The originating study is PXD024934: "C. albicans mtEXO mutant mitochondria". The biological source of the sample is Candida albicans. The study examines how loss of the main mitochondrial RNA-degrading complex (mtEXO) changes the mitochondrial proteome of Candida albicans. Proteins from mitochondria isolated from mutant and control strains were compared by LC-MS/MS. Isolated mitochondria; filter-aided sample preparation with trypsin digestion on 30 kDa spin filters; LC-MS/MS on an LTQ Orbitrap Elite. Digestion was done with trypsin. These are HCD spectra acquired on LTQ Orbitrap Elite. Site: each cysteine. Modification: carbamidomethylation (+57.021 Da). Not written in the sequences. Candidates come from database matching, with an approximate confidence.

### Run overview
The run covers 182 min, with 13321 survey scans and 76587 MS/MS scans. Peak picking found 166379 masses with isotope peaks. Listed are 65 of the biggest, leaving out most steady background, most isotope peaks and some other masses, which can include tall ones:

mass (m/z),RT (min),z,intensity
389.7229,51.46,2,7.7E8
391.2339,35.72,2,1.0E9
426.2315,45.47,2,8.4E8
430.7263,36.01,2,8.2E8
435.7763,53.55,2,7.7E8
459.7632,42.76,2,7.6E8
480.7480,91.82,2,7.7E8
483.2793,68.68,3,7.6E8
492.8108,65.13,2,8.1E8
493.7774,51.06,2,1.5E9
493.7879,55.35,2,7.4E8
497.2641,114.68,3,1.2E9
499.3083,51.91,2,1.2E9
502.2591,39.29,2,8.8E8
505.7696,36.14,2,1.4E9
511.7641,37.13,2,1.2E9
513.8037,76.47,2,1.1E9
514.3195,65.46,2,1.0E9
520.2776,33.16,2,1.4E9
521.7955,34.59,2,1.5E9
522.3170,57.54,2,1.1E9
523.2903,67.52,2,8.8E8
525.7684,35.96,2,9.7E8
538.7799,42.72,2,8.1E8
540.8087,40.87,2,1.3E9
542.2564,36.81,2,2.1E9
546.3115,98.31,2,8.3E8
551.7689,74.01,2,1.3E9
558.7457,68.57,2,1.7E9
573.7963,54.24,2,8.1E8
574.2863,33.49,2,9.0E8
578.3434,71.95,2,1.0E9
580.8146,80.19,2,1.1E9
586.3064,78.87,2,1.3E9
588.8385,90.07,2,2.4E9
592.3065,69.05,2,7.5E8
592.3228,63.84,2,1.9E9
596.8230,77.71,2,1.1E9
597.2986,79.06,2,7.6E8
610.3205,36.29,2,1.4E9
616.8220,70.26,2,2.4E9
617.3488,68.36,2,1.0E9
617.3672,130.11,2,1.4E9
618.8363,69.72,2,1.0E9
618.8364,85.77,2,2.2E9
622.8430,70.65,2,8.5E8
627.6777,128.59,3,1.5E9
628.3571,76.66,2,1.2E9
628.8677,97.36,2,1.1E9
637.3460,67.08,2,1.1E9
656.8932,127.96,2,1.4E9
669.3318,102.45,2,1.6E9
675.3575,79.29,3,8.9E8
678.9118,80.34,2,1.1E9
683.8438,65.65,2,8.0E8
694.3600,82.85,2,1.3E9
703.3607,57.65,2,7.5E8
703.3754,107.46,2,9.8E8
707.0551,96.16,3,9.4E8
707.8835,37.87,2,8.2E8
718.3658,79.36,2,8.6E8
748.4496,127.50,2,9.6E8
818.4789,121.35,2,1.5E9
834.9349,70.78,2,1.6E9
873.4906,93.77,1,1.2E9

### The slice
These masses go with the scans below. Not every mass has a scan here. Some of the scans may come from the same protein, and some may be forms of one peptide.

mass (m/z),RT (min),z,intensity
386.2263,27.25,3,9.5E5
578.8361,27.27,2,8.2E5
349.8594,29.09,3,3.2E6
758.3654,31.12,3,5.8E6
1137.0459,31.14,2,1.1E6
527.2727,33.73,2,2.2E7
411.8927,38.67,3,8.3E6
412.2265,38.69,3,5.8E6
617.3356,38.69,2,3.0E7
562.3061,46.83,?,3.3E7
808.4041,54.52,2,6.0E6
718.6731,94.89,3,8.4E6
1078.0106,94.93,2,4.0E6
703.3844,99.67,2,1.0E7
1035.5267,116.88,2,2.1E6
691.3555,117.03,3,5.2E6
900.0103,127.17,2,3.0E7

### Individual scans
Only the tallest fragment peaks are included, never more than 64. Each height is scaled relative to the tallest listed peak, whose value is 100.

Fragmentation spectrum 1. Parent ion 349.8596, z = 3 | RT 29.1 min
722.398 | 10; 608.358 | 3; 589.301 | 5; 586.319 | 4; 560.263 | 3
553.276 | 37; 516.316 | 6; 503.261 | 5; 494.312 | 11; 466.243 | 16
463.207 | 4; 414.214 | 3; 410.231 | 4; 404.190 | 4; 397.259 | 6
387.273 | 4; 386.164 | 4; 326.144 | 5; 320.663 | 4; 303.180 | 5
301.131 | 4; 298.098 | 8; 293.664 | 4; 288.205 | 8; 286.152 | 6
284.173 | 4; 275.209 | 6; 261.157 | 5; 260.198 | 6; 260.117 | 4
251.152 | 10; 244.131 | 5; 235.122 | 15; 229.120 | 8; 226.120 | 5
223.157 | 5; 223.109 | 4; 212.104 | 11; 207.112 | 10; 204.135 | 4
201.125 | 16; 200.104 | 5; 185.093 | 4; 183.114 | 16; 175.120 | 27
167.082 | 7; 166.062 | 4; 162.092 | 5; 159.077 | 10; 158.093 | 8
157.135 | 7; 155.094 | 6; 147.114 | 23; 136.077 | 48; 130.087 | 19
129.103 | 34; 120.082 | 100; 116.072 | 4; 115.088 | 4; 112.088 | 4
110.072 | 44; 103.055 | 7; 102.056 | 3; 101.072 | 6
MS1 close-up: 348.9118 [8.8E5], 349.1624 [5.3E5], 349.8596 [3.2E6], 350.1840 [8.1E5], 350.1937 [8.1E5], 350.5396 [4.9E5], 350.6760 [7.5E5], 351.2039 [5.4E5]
Possible sequences:
  LDPNNPHIK - 99%
Source protein: Transcription regulator (SSN6, Q5ADP3)
Assignments: immonium H at 110.072 | y1-H2O at 129.103 | y1-NH3 at 130.087 | y1 at 147.114 | a2 at 201.125 | b2 at 229.120 | y2 at 260.198 | y3 at 397.259 | y7^2+ at 410.231 | int. NNPH at 463.207 | y4 at 494.312 | int. PNNPH at 560.263 | y5 at 608.358 | y6 at 722.398

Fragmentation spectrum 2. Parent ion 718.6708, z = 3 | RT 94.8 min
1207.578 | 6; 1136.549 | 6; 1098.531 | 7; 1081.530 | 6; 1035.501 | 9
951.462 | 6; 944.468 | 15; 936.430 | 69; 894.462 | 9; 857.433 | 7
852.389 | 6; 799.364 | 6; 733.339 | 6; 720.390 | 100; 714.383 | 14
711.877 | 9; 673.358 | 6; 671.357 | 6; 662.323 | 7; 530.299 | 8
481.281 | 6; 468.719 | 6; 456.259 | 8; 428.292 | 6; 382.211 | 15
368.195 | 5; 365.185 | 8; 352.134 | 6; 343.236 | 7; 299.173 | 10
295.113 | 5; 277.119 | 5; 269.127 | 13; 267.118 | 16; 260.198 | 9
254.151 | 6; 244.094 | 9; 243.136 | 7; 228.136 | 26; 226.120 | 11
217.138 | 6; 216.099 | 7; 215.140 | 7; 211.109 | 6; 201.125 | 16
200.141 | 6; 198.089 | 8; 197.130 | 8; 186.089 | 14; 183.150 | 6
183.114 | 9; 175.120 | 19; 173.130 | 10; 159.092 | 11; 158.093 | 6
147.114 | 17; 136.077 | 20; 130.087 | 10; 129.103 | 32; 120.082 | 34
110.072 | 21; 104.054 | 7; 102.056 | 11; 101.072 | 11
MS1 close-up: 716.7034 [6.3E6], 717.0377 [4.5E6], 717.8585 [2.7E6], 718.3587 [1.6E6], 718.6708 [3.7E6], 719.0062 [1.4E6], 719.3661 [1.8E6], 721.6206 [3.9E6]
Possible sequences:
  QSLEVDQSDAHSWYYLGR - 90%
Source protein: Transcription regulator (SSN6, Q5ADP3)
Assignments: a1 at 101.072 | immonium E at 102.056 | immonium H at 110.072 | immonium Y at 136.077 | y1-NH3 at 158.093 | immonium W at 159.092 | y1 at 175.120 | b2-H2O at 198.089 | b2 at 216.099 | y5 at 671.357 | y12-NH3^2+ at 733.339 | y13^2+ at 799.364 | y6 at 857.433 | y7 at 944.468 | y8 at 1081.530
Probably mixed in: LNATVPCEDLFR (2+, m/z 717.86): b2 at 228.136 | b3 at 299.173 | y7 at 936.430 | y8 at 1035.501 | y9 at 1136.549 | y10 at 1207.578

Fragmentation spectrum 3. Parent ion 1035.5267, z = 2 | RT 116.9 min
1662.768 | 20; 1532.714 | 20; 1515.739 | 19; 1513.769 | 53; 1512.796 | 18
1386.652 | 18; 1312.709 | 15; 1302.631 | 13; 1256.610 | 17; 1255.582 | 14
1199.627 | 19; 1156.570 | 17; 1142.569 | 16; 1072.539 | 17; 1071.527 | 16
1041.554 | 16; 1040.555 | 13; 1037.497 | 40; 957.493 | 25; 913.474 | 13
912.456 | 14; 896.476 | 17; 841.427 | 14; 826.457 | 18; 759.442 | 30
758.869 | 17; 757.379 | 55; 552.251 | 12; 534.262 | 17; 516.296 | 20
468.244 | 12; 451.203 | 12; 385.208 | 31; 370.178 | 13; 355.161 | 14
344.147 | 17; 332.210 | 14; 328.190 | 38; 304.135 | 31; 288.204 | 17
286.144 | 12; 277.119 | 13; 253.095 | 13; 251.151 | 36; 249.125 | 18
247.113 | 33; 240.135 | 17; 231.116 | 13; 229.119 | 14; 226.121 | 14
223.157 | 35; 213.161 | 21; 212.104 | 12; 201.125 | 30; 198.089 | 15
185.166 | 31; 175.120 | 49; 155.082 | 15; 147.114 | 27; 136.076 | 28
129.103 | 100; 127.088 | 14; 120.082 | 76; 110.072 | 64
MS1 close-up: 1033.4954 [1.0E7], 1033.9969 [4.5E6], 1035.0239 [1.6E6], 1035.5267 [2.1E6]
Possible sequences:
  VLDLDPNFDKANEIYFR with an M+1 precursor - 99%
Source protein: Transcription regulator (SSN6, Q5ADP3)
Assignments: immonium F at 120.082 | immonium Y at 136.076 | y1 at 175.120 | a2 at 185.166 | b2 at 213.161 | b3 at 328.190 | int. DLD at 344.147 | y12^2+ at 757.379 | y6 at 841.427 | y7 at 912.456 | y8 at 1040.555 | y8 isotope at 1041.554 | y10 at 1302.631 | y12 at 1513.769

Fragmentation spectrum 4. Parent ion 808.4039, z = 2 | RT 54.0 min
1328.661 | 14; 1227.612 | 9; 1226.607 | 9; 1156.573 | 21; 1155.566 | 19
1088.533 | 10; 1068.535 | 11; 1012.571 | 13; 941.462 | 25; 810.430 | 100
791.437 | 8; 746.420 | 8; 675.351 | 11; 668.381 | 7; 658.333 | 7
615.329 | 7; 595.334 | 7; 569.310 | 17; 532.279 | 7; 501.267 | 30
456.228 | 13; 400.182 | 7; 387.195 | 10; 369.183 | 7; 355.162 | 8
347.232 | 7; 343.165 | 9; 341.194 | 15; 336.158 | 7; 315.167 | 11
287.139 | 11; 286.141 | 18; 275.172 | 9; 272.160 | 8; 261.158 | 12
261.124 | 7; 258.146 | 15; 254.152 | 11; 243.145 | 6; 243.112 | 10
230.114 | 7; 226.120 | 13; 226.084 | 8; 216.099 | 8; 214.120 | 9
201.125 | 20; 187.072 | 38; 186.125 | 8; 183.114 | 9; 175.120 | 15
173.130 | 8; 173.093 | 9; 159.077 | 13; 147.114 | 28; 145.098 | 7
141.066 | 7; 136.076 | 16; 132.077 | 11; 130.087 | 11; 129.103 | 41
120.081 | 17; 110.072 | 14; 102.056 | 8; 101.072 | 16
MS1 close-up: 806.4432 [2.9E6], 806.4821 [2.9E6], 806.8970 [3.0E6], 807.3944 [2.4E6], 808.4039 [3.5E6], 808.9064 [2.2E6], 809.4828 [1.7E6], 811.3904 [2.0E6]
Possible sequences:
  VDANKFPDVEPEQK - 99%
Source protein: Asr3p (ASR3, A0A1D8PH00)
Assignments: immonium Q at 101.072 | immonium E at 102.056 | immonium F at 120.081 | y1-H2O at 129.103 | y1-NH3 at 130.087 | y1 at 147.114 | a3 at 258.146 | y2 at 275.172 | b3 at 286.141 | int. PEQ at 355.162 | b4 at 400.182 | y4 at 501.267 | b6-NH3 at 658.333 | b6 at 675.351 | y8 at 941.462 | y9 at 1088.533
Probably mixed in: GEVTASGDDLVIDGHK (2+, m/z 806.90): b2 at 187.072 | y3 at 341.194 | y5 at 569.310 | y10 at 1068.535 | y11 at 1155.566 | y12 at 1226.607

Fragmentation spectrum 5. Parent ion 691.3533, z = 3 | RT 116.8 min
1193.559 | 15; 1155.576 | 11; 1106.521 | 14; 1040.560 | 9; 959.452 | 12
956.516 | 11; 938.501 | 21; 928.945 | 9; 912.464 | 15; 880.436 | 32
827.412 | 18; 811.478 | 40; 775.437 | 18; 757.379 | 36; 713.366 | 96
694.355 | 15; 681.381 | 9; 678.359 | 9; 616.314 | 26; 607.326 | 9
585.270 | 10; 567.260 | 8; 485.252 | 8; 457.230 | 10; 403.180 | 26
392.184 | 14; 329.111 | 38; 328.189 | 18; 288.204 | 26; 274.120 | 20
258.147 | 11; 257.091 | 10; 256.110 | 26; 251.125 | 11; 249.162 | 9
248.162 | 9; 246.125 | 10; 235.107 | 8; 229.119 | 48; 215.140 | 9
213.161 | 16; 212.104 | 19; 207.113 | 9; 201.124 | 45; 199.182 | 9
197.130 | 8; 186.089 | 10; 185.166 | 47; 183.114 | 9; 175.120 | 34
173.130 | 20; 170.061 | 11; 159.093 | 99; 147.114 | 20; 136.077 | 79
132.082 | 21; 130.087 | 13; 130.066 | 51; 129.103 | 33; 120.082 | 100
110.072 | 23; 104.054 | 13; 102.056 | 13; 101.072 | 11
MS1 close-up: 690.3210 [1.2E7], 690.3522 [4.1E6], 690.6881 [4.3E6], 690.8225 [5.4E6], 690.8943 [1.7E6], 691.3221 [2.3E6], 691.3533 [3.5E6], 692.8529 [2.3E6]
Possible sequences:
  VLDLDPNFDKANEIYFR with an M+3 precursor - 90%
Source protein: Transcription regulator (SSN6, Q5ADP3)
Assignments: immonium E at 102.056 | immonium F at 120.082 | immonium Y at 136.077 | y1 at 175.120 | a2 at 185.166 | b2 at 213.161 | b3 at 328.189 | int. LDLD at 457.230 | y3 at 485.252 | y12^2+ at 757.379 | y7 at 912.464 | y15^2+ at 928.945 | y8 at 1040.560 | y9 at 1155.576

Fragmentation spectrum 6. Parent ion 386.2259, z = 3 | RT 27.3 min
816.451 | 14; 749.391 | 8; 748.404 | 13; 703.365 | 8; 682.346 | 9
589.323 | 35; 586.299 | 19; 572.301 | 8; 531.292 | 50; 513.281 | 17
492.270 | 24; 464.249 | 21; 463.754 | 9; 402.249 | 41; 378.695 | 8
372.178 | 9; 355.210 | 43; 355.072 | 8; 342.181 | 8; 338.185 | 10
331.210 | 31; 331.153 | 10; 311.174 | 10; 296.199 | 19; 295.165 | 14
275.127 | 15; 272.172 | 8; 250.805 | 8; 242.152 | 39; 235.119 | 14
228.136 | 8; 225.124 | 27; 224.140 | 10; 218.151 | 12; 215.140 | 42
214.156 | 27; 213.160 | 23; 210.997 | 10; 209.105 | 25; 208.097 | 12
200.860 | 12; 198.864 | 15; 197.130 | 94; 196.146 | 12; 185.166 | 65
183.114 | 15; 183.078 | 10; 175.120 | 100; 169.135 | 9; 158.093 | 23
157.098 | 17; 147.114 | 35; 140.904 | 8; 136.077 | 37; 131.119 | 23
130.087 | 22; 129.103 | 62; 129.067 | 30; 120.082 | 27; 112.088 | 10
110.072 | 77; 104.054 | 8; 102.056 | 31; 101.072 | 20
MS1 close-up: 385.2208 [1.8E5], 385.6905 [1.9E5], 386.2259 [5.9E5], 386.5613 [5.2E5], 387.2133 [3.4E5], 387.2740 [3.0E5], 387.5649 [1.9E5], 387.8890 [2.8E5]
Possible sequences:
  VLQINPHHAK - 99%
Source protein: Transcription regulator (SSN6, Q5ADP3)
Assignments: immonium Q at 101.072 | immonium H at 110.072 | y1-H2O at 129.103 | y1-NH3 at 130.087 | y1 at 147.114 | a2 at 185.166 | b2 at 213.160 | y2 at 218.151 | y5^2+ at 295.165 | y3-NH3 at 338.185 | y3 at 355.210 | int. PHH at 372.178 | y8-NH3^2+ at 464.249 | y4 at 492.270 | y5-NH3 at 572.301 | y5 at 589.323 | y6 at 703.365 | y7 at 816.451

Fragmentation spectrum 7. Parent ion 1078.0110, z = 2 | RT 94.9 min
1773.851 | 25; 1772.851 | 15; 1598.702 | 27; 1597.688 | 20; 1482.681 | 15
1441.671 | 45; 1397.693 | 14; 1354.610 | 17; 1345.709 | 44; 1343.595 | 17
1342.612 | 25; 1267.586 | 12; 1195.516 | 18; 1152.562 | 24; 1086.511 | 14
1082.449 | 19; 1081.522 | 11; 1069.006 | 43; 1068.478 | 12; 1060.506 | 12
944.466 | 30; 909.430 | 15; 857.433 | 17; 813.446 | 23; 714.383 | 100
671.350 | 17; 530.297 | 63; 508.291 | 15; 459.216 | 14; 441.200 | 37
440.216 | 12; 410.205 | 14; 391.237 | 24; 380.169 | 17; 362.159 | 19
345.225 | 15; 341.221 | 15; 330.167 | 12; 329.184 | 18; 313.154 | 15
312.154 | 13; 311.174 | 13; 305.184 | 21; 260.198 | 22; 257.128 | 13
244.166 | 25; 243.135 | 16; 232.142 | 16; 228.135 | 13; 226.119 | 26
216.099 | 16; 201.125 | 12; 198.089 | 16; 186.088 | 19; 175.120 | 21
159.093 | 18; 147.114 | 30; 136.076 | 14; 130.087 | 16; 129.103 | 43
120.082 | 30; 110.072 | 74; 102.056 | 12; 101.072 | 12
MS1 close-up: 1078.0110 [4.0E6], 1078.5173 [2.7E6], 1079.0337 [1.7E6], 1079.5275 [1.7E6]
Possible sequences:
  QSLEVDQSDAHSWYYLGR with an M+1 precursor - 99%
Source protein: Transcription regulator (SSN6, Q5ADP3)
Assignments: a1 at 101.072 | immonium E at 102.056 | immonium H at 110.072 | immonium Y at 136.076 | immonium W at 159.093 | y1 at 175.120 | b2-H2O at 198.089 | b2 at 216.099 | y2 at 232.142 | b3-H2O at 311.174 | b3-NH3 at 312.154 | b3 at 329.184 | int. SLE at 330.167 | y3 at 345.225 | b4-H2O at 440.216 | b4-NH3 at 441.200 | y4 at 508.291 | y5 at 671.350 | y6 at 857.433 | y7 at 944.466 | y8 at 1081.522 | y9 at 1152.562 | y10 at 1267.586 | y11 at 1354.610 | y12 at 1482.681 | y13 at 1597.688 | y13 isotope at 1598.702

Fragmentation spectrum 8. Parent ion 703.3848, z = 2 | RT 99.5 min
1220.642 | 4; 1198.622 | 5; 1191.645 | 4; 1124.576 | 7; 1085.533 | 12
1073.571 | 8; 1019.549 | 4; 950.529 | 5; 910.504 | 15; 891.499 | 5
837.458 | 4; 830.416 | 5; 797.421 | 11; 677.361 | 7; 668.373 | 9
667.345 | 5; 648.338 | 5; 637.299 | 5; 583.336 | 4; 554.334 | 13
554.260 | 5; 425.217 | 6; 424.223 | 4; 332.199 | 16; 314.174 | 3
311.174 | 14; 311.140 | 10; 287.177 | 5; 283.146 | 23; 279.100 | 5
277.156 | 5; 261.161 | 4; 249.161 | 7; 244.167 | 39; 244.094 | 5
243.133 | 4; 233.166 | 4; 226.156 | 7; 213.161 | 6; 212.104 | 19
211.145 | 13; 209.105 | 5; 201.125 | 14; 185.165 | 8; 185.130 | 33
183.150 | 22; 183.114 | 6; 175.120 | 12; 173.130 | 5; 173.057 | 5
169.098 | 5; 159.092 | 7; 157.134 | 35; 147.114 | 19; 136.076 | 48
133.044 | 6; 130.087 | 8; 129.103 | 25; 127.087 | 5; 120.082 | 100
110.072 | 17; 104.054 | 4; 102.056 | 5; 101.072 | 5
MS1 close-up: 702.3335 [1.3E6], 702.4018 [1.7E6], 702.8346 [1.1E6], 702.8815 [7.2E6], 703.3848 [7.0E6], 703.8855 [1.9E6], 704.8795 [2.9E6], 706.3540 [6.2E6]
Possible sequences:
  ALFYLENPNVPK with an M+1 precursor - 99%
Source protein: Transcription regulator (SSN6, Q5ADP3)
Assignments: immonium E at 102.056 | immonium F at 120.082 | y1-H2O at 129.103 | y1-NH3 at 130.087 | immonium Y at 136.076 | y1 at 147.114 | a2 at 157.134 | b2 at 185.130 | int. NP at 212.104 | y2-H2O at 226.156 | int. LF-CO at 233.166 | int. LE at 243.133 | int. EN at 244.094 | y2 at 244.167 | int. YL-CO at 249.161 | int. LF at 261.161 | int. YL at 277.156 | int. FY-CO at 283.146 | int. FY at 311.140 | int. PNV at 311.174 | b3 at 332.199 | int. LFY at 424.223 | int. NPNV at 425.217 | y5 at 554.334 | y6 at 668.373 | y7 at 797.421 | y8 at 910.504 | y9 at 1073.571 | y10 at 1220.642

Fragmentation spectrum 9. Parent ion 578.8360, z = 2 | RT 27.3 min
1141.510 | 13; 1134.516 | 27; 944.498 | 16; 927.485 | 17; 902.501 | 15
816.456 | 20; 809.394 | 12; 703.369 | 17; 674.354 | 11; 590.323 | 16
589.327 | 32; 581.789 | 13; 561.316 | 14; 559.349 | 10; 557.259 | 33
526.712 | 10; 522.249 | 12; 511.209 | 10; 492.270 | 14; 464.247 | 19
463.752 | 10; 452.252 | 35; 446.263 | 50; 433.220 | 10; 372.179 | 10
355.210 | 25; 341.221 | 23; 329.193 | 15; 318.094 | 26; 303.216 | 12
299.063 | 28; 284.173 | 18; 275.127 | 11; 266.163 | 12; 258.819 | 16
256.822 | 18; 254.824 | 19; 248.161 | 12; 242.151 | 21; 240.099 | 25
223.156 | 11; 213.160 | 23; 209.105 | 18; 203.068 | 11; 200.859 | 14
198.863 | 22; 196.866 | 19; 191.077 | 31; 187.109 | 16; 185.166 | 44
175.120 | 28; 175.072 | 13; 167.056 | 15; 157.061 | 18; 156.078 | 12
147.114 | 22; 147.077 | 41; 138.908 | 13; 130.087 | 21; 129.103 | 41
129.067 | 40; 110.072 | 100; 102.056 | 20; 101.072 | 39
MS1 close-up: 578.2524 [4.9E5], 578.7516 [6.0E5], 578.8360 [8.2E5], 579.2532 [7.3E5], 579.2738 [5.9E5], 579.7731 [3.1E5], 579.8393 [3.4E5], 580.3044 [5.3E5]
The same neutral mass as scan 6, in a different charge state and at about the same time. The peaks in common include that scan's b2, y1, y3, y4, y5, y6 and y7.
Possible sequences:
  VLQINPHHAK - 90%
  VLQINPHAHK - 5%
Source protein: Transcription regulator (SSN6, Q5ADP3)
Assignments (first sequence): immonium Q at 101.072 | immonium H at 110.072 | y1-H2O at 129.103 | y1-NH3 at 130.087 | y1 at 147.114 | a2 at 185.166 | b2 at 213.160 | b3 at 341.221 | y3 at 355.210 | int. PHH at 372.179 | y8-NH3^2+ at 464.247 | y4 at 492.270 | y5 at 589.327 | y6 at 703.369 | y7 at 816.456 | y8-NH3 at 927.485 | y8 at 944.498

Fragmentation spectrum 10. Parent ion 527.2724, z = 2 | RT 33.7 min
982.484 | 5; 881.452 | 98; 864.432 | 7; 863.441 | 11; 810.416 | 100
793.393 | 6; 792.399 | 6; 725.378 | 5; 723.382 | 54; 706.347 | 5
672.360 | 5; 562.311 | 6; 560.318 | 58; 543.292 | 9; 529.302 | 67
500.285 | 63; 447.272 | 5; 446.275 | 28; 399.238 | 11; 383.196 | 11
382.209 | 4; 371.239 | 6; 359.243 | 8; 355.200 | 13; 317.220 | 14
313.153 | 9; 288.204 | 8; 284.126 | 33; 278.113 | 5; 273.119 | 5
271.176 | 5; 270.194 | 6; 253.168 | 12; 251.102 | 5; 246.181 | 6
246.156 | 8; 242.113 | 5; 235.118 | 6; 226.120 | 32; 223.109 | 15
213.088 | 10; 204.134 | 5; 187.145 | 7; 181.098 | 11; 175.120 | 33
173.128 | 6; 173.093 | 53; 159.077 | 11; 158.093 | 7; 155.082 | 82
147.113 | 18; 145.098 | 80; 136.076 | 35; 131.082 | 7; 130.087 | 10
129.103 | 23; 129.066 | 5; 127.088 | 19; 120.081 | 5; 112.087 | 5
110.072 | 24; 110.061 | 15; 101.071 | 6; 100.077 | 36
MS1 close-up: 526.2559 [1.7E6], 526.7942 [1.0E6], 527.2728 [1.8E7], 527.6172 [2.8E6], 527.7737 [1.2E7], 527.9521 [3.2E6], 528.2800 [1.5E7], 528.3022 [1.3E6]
Possible sequences:
  ATASYNSALR - 99%
Source protein: Transcription regulator (SSN6, Q5ADP3)
Assignments: immonium R-NH3 at 112.087 | int. AS-CO at 131.082 | immonium Y at 136.076 | a2 at 145.098 | b2-H2O at 155.082 | y1-NH3 at 158.093 | int. AS at 159.077 | b2 at 173.093 | y1 at 175.120 | int. SY-CO at 223.109 | b3-H2O at 226.120 | int. SY at 251.102 | y2-H2O at 270.194 | y2-NH3 at 271.176 | int. NSA at 273.119 | int. YN at 278.113 | y2 at 288.204 | b4-H2O at 313.153 | y3 at 359.243 | y4 at 446.275 | y5-NH3 at 543.292 | y5 at 560.318 | y6 at 723.382 | y7-H2O at 792.399 | y7-NH3 at 793.393 | y7 at 810.416 | y8-H2O at 863.441 | y8-NH3 at 864.432 | y8 at 881.452

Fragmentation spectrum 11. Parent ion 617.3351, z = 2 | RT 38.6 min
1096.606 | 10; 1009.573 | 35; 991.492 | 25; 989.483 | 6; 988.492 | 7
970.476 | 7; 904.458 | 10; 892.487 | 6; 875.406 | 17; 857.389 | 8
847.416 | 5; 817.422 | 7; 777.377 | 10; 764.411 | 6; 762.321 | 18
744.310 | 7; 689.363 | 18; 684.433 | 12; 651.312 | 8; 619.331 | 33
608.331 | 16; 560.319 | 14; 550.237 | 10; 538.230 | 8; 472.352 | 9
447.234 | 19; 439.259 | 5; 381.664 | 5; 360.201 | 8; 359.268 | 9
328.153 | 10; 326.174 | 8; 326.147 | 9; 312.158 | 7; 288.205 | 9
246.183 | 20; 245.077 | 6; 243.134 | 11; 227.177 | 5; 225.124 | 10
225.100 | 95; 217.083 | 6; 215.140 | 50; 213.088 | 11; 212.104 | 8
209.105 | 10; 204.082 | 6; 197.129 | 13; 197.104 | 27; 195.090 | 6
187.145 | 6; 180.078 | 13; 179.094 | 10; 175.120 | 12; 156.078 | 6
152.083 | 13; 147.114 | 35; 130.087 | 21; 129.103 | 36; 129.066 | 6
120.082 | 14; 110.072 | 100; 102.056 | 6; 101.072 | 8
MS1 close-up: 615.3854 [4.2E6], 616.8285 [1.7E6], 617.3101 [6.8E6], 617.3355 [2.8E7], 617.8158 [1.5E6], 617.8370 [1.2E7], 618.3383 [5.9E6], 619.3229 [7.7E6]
Possible sequences:
  HSPNNPDILVK - 99%
Source protein: Transcription regulator (SSN6, Q5ADP3)
Assignments: immonium H at 110.072 | y1-H2O at 129.103 | y1-NH3 at 130.087 | y1 at 147.114 | a2 at 197.104 | int. PN at 212.104 | int. PD at 213.088 | b2 at 225.100 | int. IL at 227.177 | y2 at 246.183 | int. PNN at 326.147 | int. PDI at 326.174 | y3 at 359.268 | b7^2+ at 381.664 | int. PDIL at 439.259 | y4 at 472.352 | int. PNNPD at 538.230 | b5 at 550.237 | precursor-H2O^2+ at 608.331 | int. PNNPDI at 651.312 | y6 at 684.433 | b7-H2O at 744.310 | b7 at 762.321 | a8 at 847.416 | b8-H2O at 857.389 | b8 at 875.406 | b9-H2O at 970.476 | b9 at 988.492 | y9 at 1009.573 | y10 at 1096.606

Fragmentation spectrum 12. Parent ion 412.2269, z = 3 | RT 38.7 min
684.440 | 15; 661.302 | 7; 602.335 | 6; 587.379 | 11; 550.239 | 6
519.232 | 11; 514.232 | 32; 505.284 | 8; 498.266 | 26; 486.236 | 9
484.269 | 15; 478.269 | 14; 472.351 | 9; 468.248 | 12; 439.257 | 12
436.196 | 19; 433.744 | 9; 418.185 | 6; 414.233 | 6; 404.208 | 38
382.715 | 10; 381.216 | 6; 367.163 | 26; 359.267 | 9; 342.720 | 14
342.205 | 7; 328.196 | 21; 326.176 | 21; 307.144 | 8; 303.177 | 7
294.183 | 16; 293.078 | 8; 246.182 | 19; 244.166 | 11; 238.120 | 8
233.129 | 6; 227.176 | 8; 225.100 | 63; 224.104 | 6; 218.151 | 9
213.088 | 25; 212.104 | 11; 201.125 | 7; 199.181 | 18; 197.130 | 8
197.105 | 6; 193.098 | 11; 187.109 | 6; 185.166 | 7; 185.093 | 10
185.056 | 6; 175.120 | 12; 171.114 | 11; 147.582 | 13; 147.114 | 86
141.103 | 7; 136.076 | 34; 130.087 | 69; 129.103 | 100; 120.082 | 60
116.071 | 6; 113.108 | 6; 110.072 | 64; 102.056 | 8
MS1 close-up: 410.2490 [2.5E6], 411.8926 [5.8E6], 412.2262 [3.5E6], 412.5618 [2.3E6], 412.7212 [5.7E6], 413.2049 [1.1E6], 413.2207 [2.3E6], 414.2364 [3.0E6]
Possible sequences:
  HSPNNPDILVK with an M+1 precursor - 99%
Source protein: Transcription regulator (SSN6, Q5ADP3)
Assignments: immonium H at 110.072 | y1-H2O at 129.103 | y1-NH3 at 130.087 | y1 at 147.114 | a2 at 197.105 | b2 at 225.100 | y2 at 246.182 | int. DIL at 342.205 | y6^2+ at 342.720 | y3 at 359.267 | b4-H2O at 418.185 | b4 at 436.196 | int. PDIL at 439.257 | y4 at 472.351 | b9-NH3^2+ at 486.236 | b5 at 550.239 | y5 at 587.379

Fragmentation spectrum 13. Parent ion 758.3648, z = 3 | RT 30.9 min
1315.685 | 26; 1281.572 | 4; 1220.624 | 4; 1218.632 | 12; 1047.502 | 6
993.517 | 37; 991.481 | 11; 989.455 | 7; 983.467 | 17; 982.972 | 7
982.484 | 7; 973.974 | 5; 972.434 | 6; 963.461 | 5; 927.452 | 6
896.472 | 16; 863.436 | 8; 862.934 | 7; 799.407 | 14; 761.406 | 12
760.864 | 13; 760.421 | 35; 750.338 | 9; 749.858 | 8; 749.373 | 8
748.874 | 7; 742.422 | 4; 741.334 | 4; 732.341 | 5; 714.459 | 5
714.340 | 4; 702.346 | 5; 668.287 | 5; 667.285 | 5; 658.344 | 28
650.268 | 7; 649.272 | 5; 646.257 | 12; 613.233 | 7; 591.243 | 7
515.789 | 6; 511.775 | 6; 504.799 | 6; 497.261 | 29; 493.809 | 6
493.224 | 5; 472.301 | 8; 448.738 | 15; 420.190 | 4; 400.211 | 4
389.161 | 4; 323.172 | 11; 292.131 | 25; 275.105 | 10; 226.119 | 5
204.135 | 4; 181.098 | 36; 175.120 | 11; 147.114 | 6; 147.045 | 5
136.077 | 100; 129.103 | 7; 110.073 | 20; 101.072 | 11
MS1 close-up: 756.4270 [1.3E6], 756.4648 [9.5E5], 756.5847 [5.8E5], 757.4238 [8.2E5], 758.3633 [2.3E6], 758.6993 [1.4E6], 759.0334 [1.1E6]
Possible sequences:
  YQQEGNTHPPQPPPSSQQPR - 99%
Source protein: Transcription regulator (SSN6, Q5ADP3)
Assignments: immonium Q at 101.072 | immonium H at 110.073 | immonium Y at 136.077 | y1 at 175.120 | int. PQ at 226.119 | b2-NH3 at 275.105 | b2 at 292.131 | int. PPQ at 323.172 | y7^2+ at 400.211 | b3 at 420.190 | y8^2+ at 448.738 | y9^2+ at 497.261 | y12^2+ at 658.344 | y7 at 799.407 | y16^2+ at 862.934 | y16^2+ isotope at 863.436 | y8 at 896.472 | y17^2+ at 927.452 | y18-H2O^2+ at 982.484 | y18-NH3^2+ at 982.972 | y18^2+ at 991.481 | y9 at 993.517 | y11 at 1218.632 | y12 at 1315.685

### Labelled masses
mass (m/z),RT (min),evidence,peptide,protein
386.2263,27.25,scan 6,VLQINPHHAK,SSN6
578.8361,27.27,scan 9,VLQINPHHAK,SSN6
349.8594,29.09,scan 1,LDPNNPHIK,SSN6
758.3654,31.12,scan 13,YQQEGNTHPPQPPPSSQQPR,SSN6
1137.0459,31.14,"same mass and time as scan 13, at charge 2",YQQEGNTHPPQPPPSSQQPR,SSN6
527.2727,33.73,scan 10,ATASYNSALR,SSN6
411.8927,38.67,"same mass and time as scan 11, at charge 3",HSPNNPDILVK,SSN6
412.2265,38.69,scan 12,HSPNNPDILVK with an M+1 precursor,SSN6
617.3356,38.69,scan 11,HSPNNPDILVK,SSN6
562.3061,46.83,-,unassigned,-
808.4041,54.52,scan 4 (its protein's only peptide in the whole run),VDANKFPDVEPEQK,ASR3 (rests on one peptide)
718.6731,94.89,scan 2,QSLEVDQSDAHSWYYLGR,SSN6
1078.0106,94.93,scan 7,QSLEVDQSDAHSWYYLGR with an M+1 precursor,SSN6
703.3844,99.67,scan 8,ALFYLENPNVPK with an M+1 precursor,SSN6
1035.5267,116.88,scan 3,VLDLDPNFDKANEIYFR with an M+1 precursor,SSN6
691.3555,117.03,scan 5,VLDLDPNFDKANEIYFR with an M+3 precursor,SSN6
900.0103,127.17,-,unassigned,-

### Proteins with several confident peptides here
- Scans 1, 2, 3, 5, 6, 7, 8, 9, 10, 11, 12 and 13: 8 peptides of Transcription regulator (SSN6, Q5ADP3). These scans cover residues 117-137, 192-203, 228-244, 302-311, 354-371, 461-469 and 478-497 of its 1080 residues.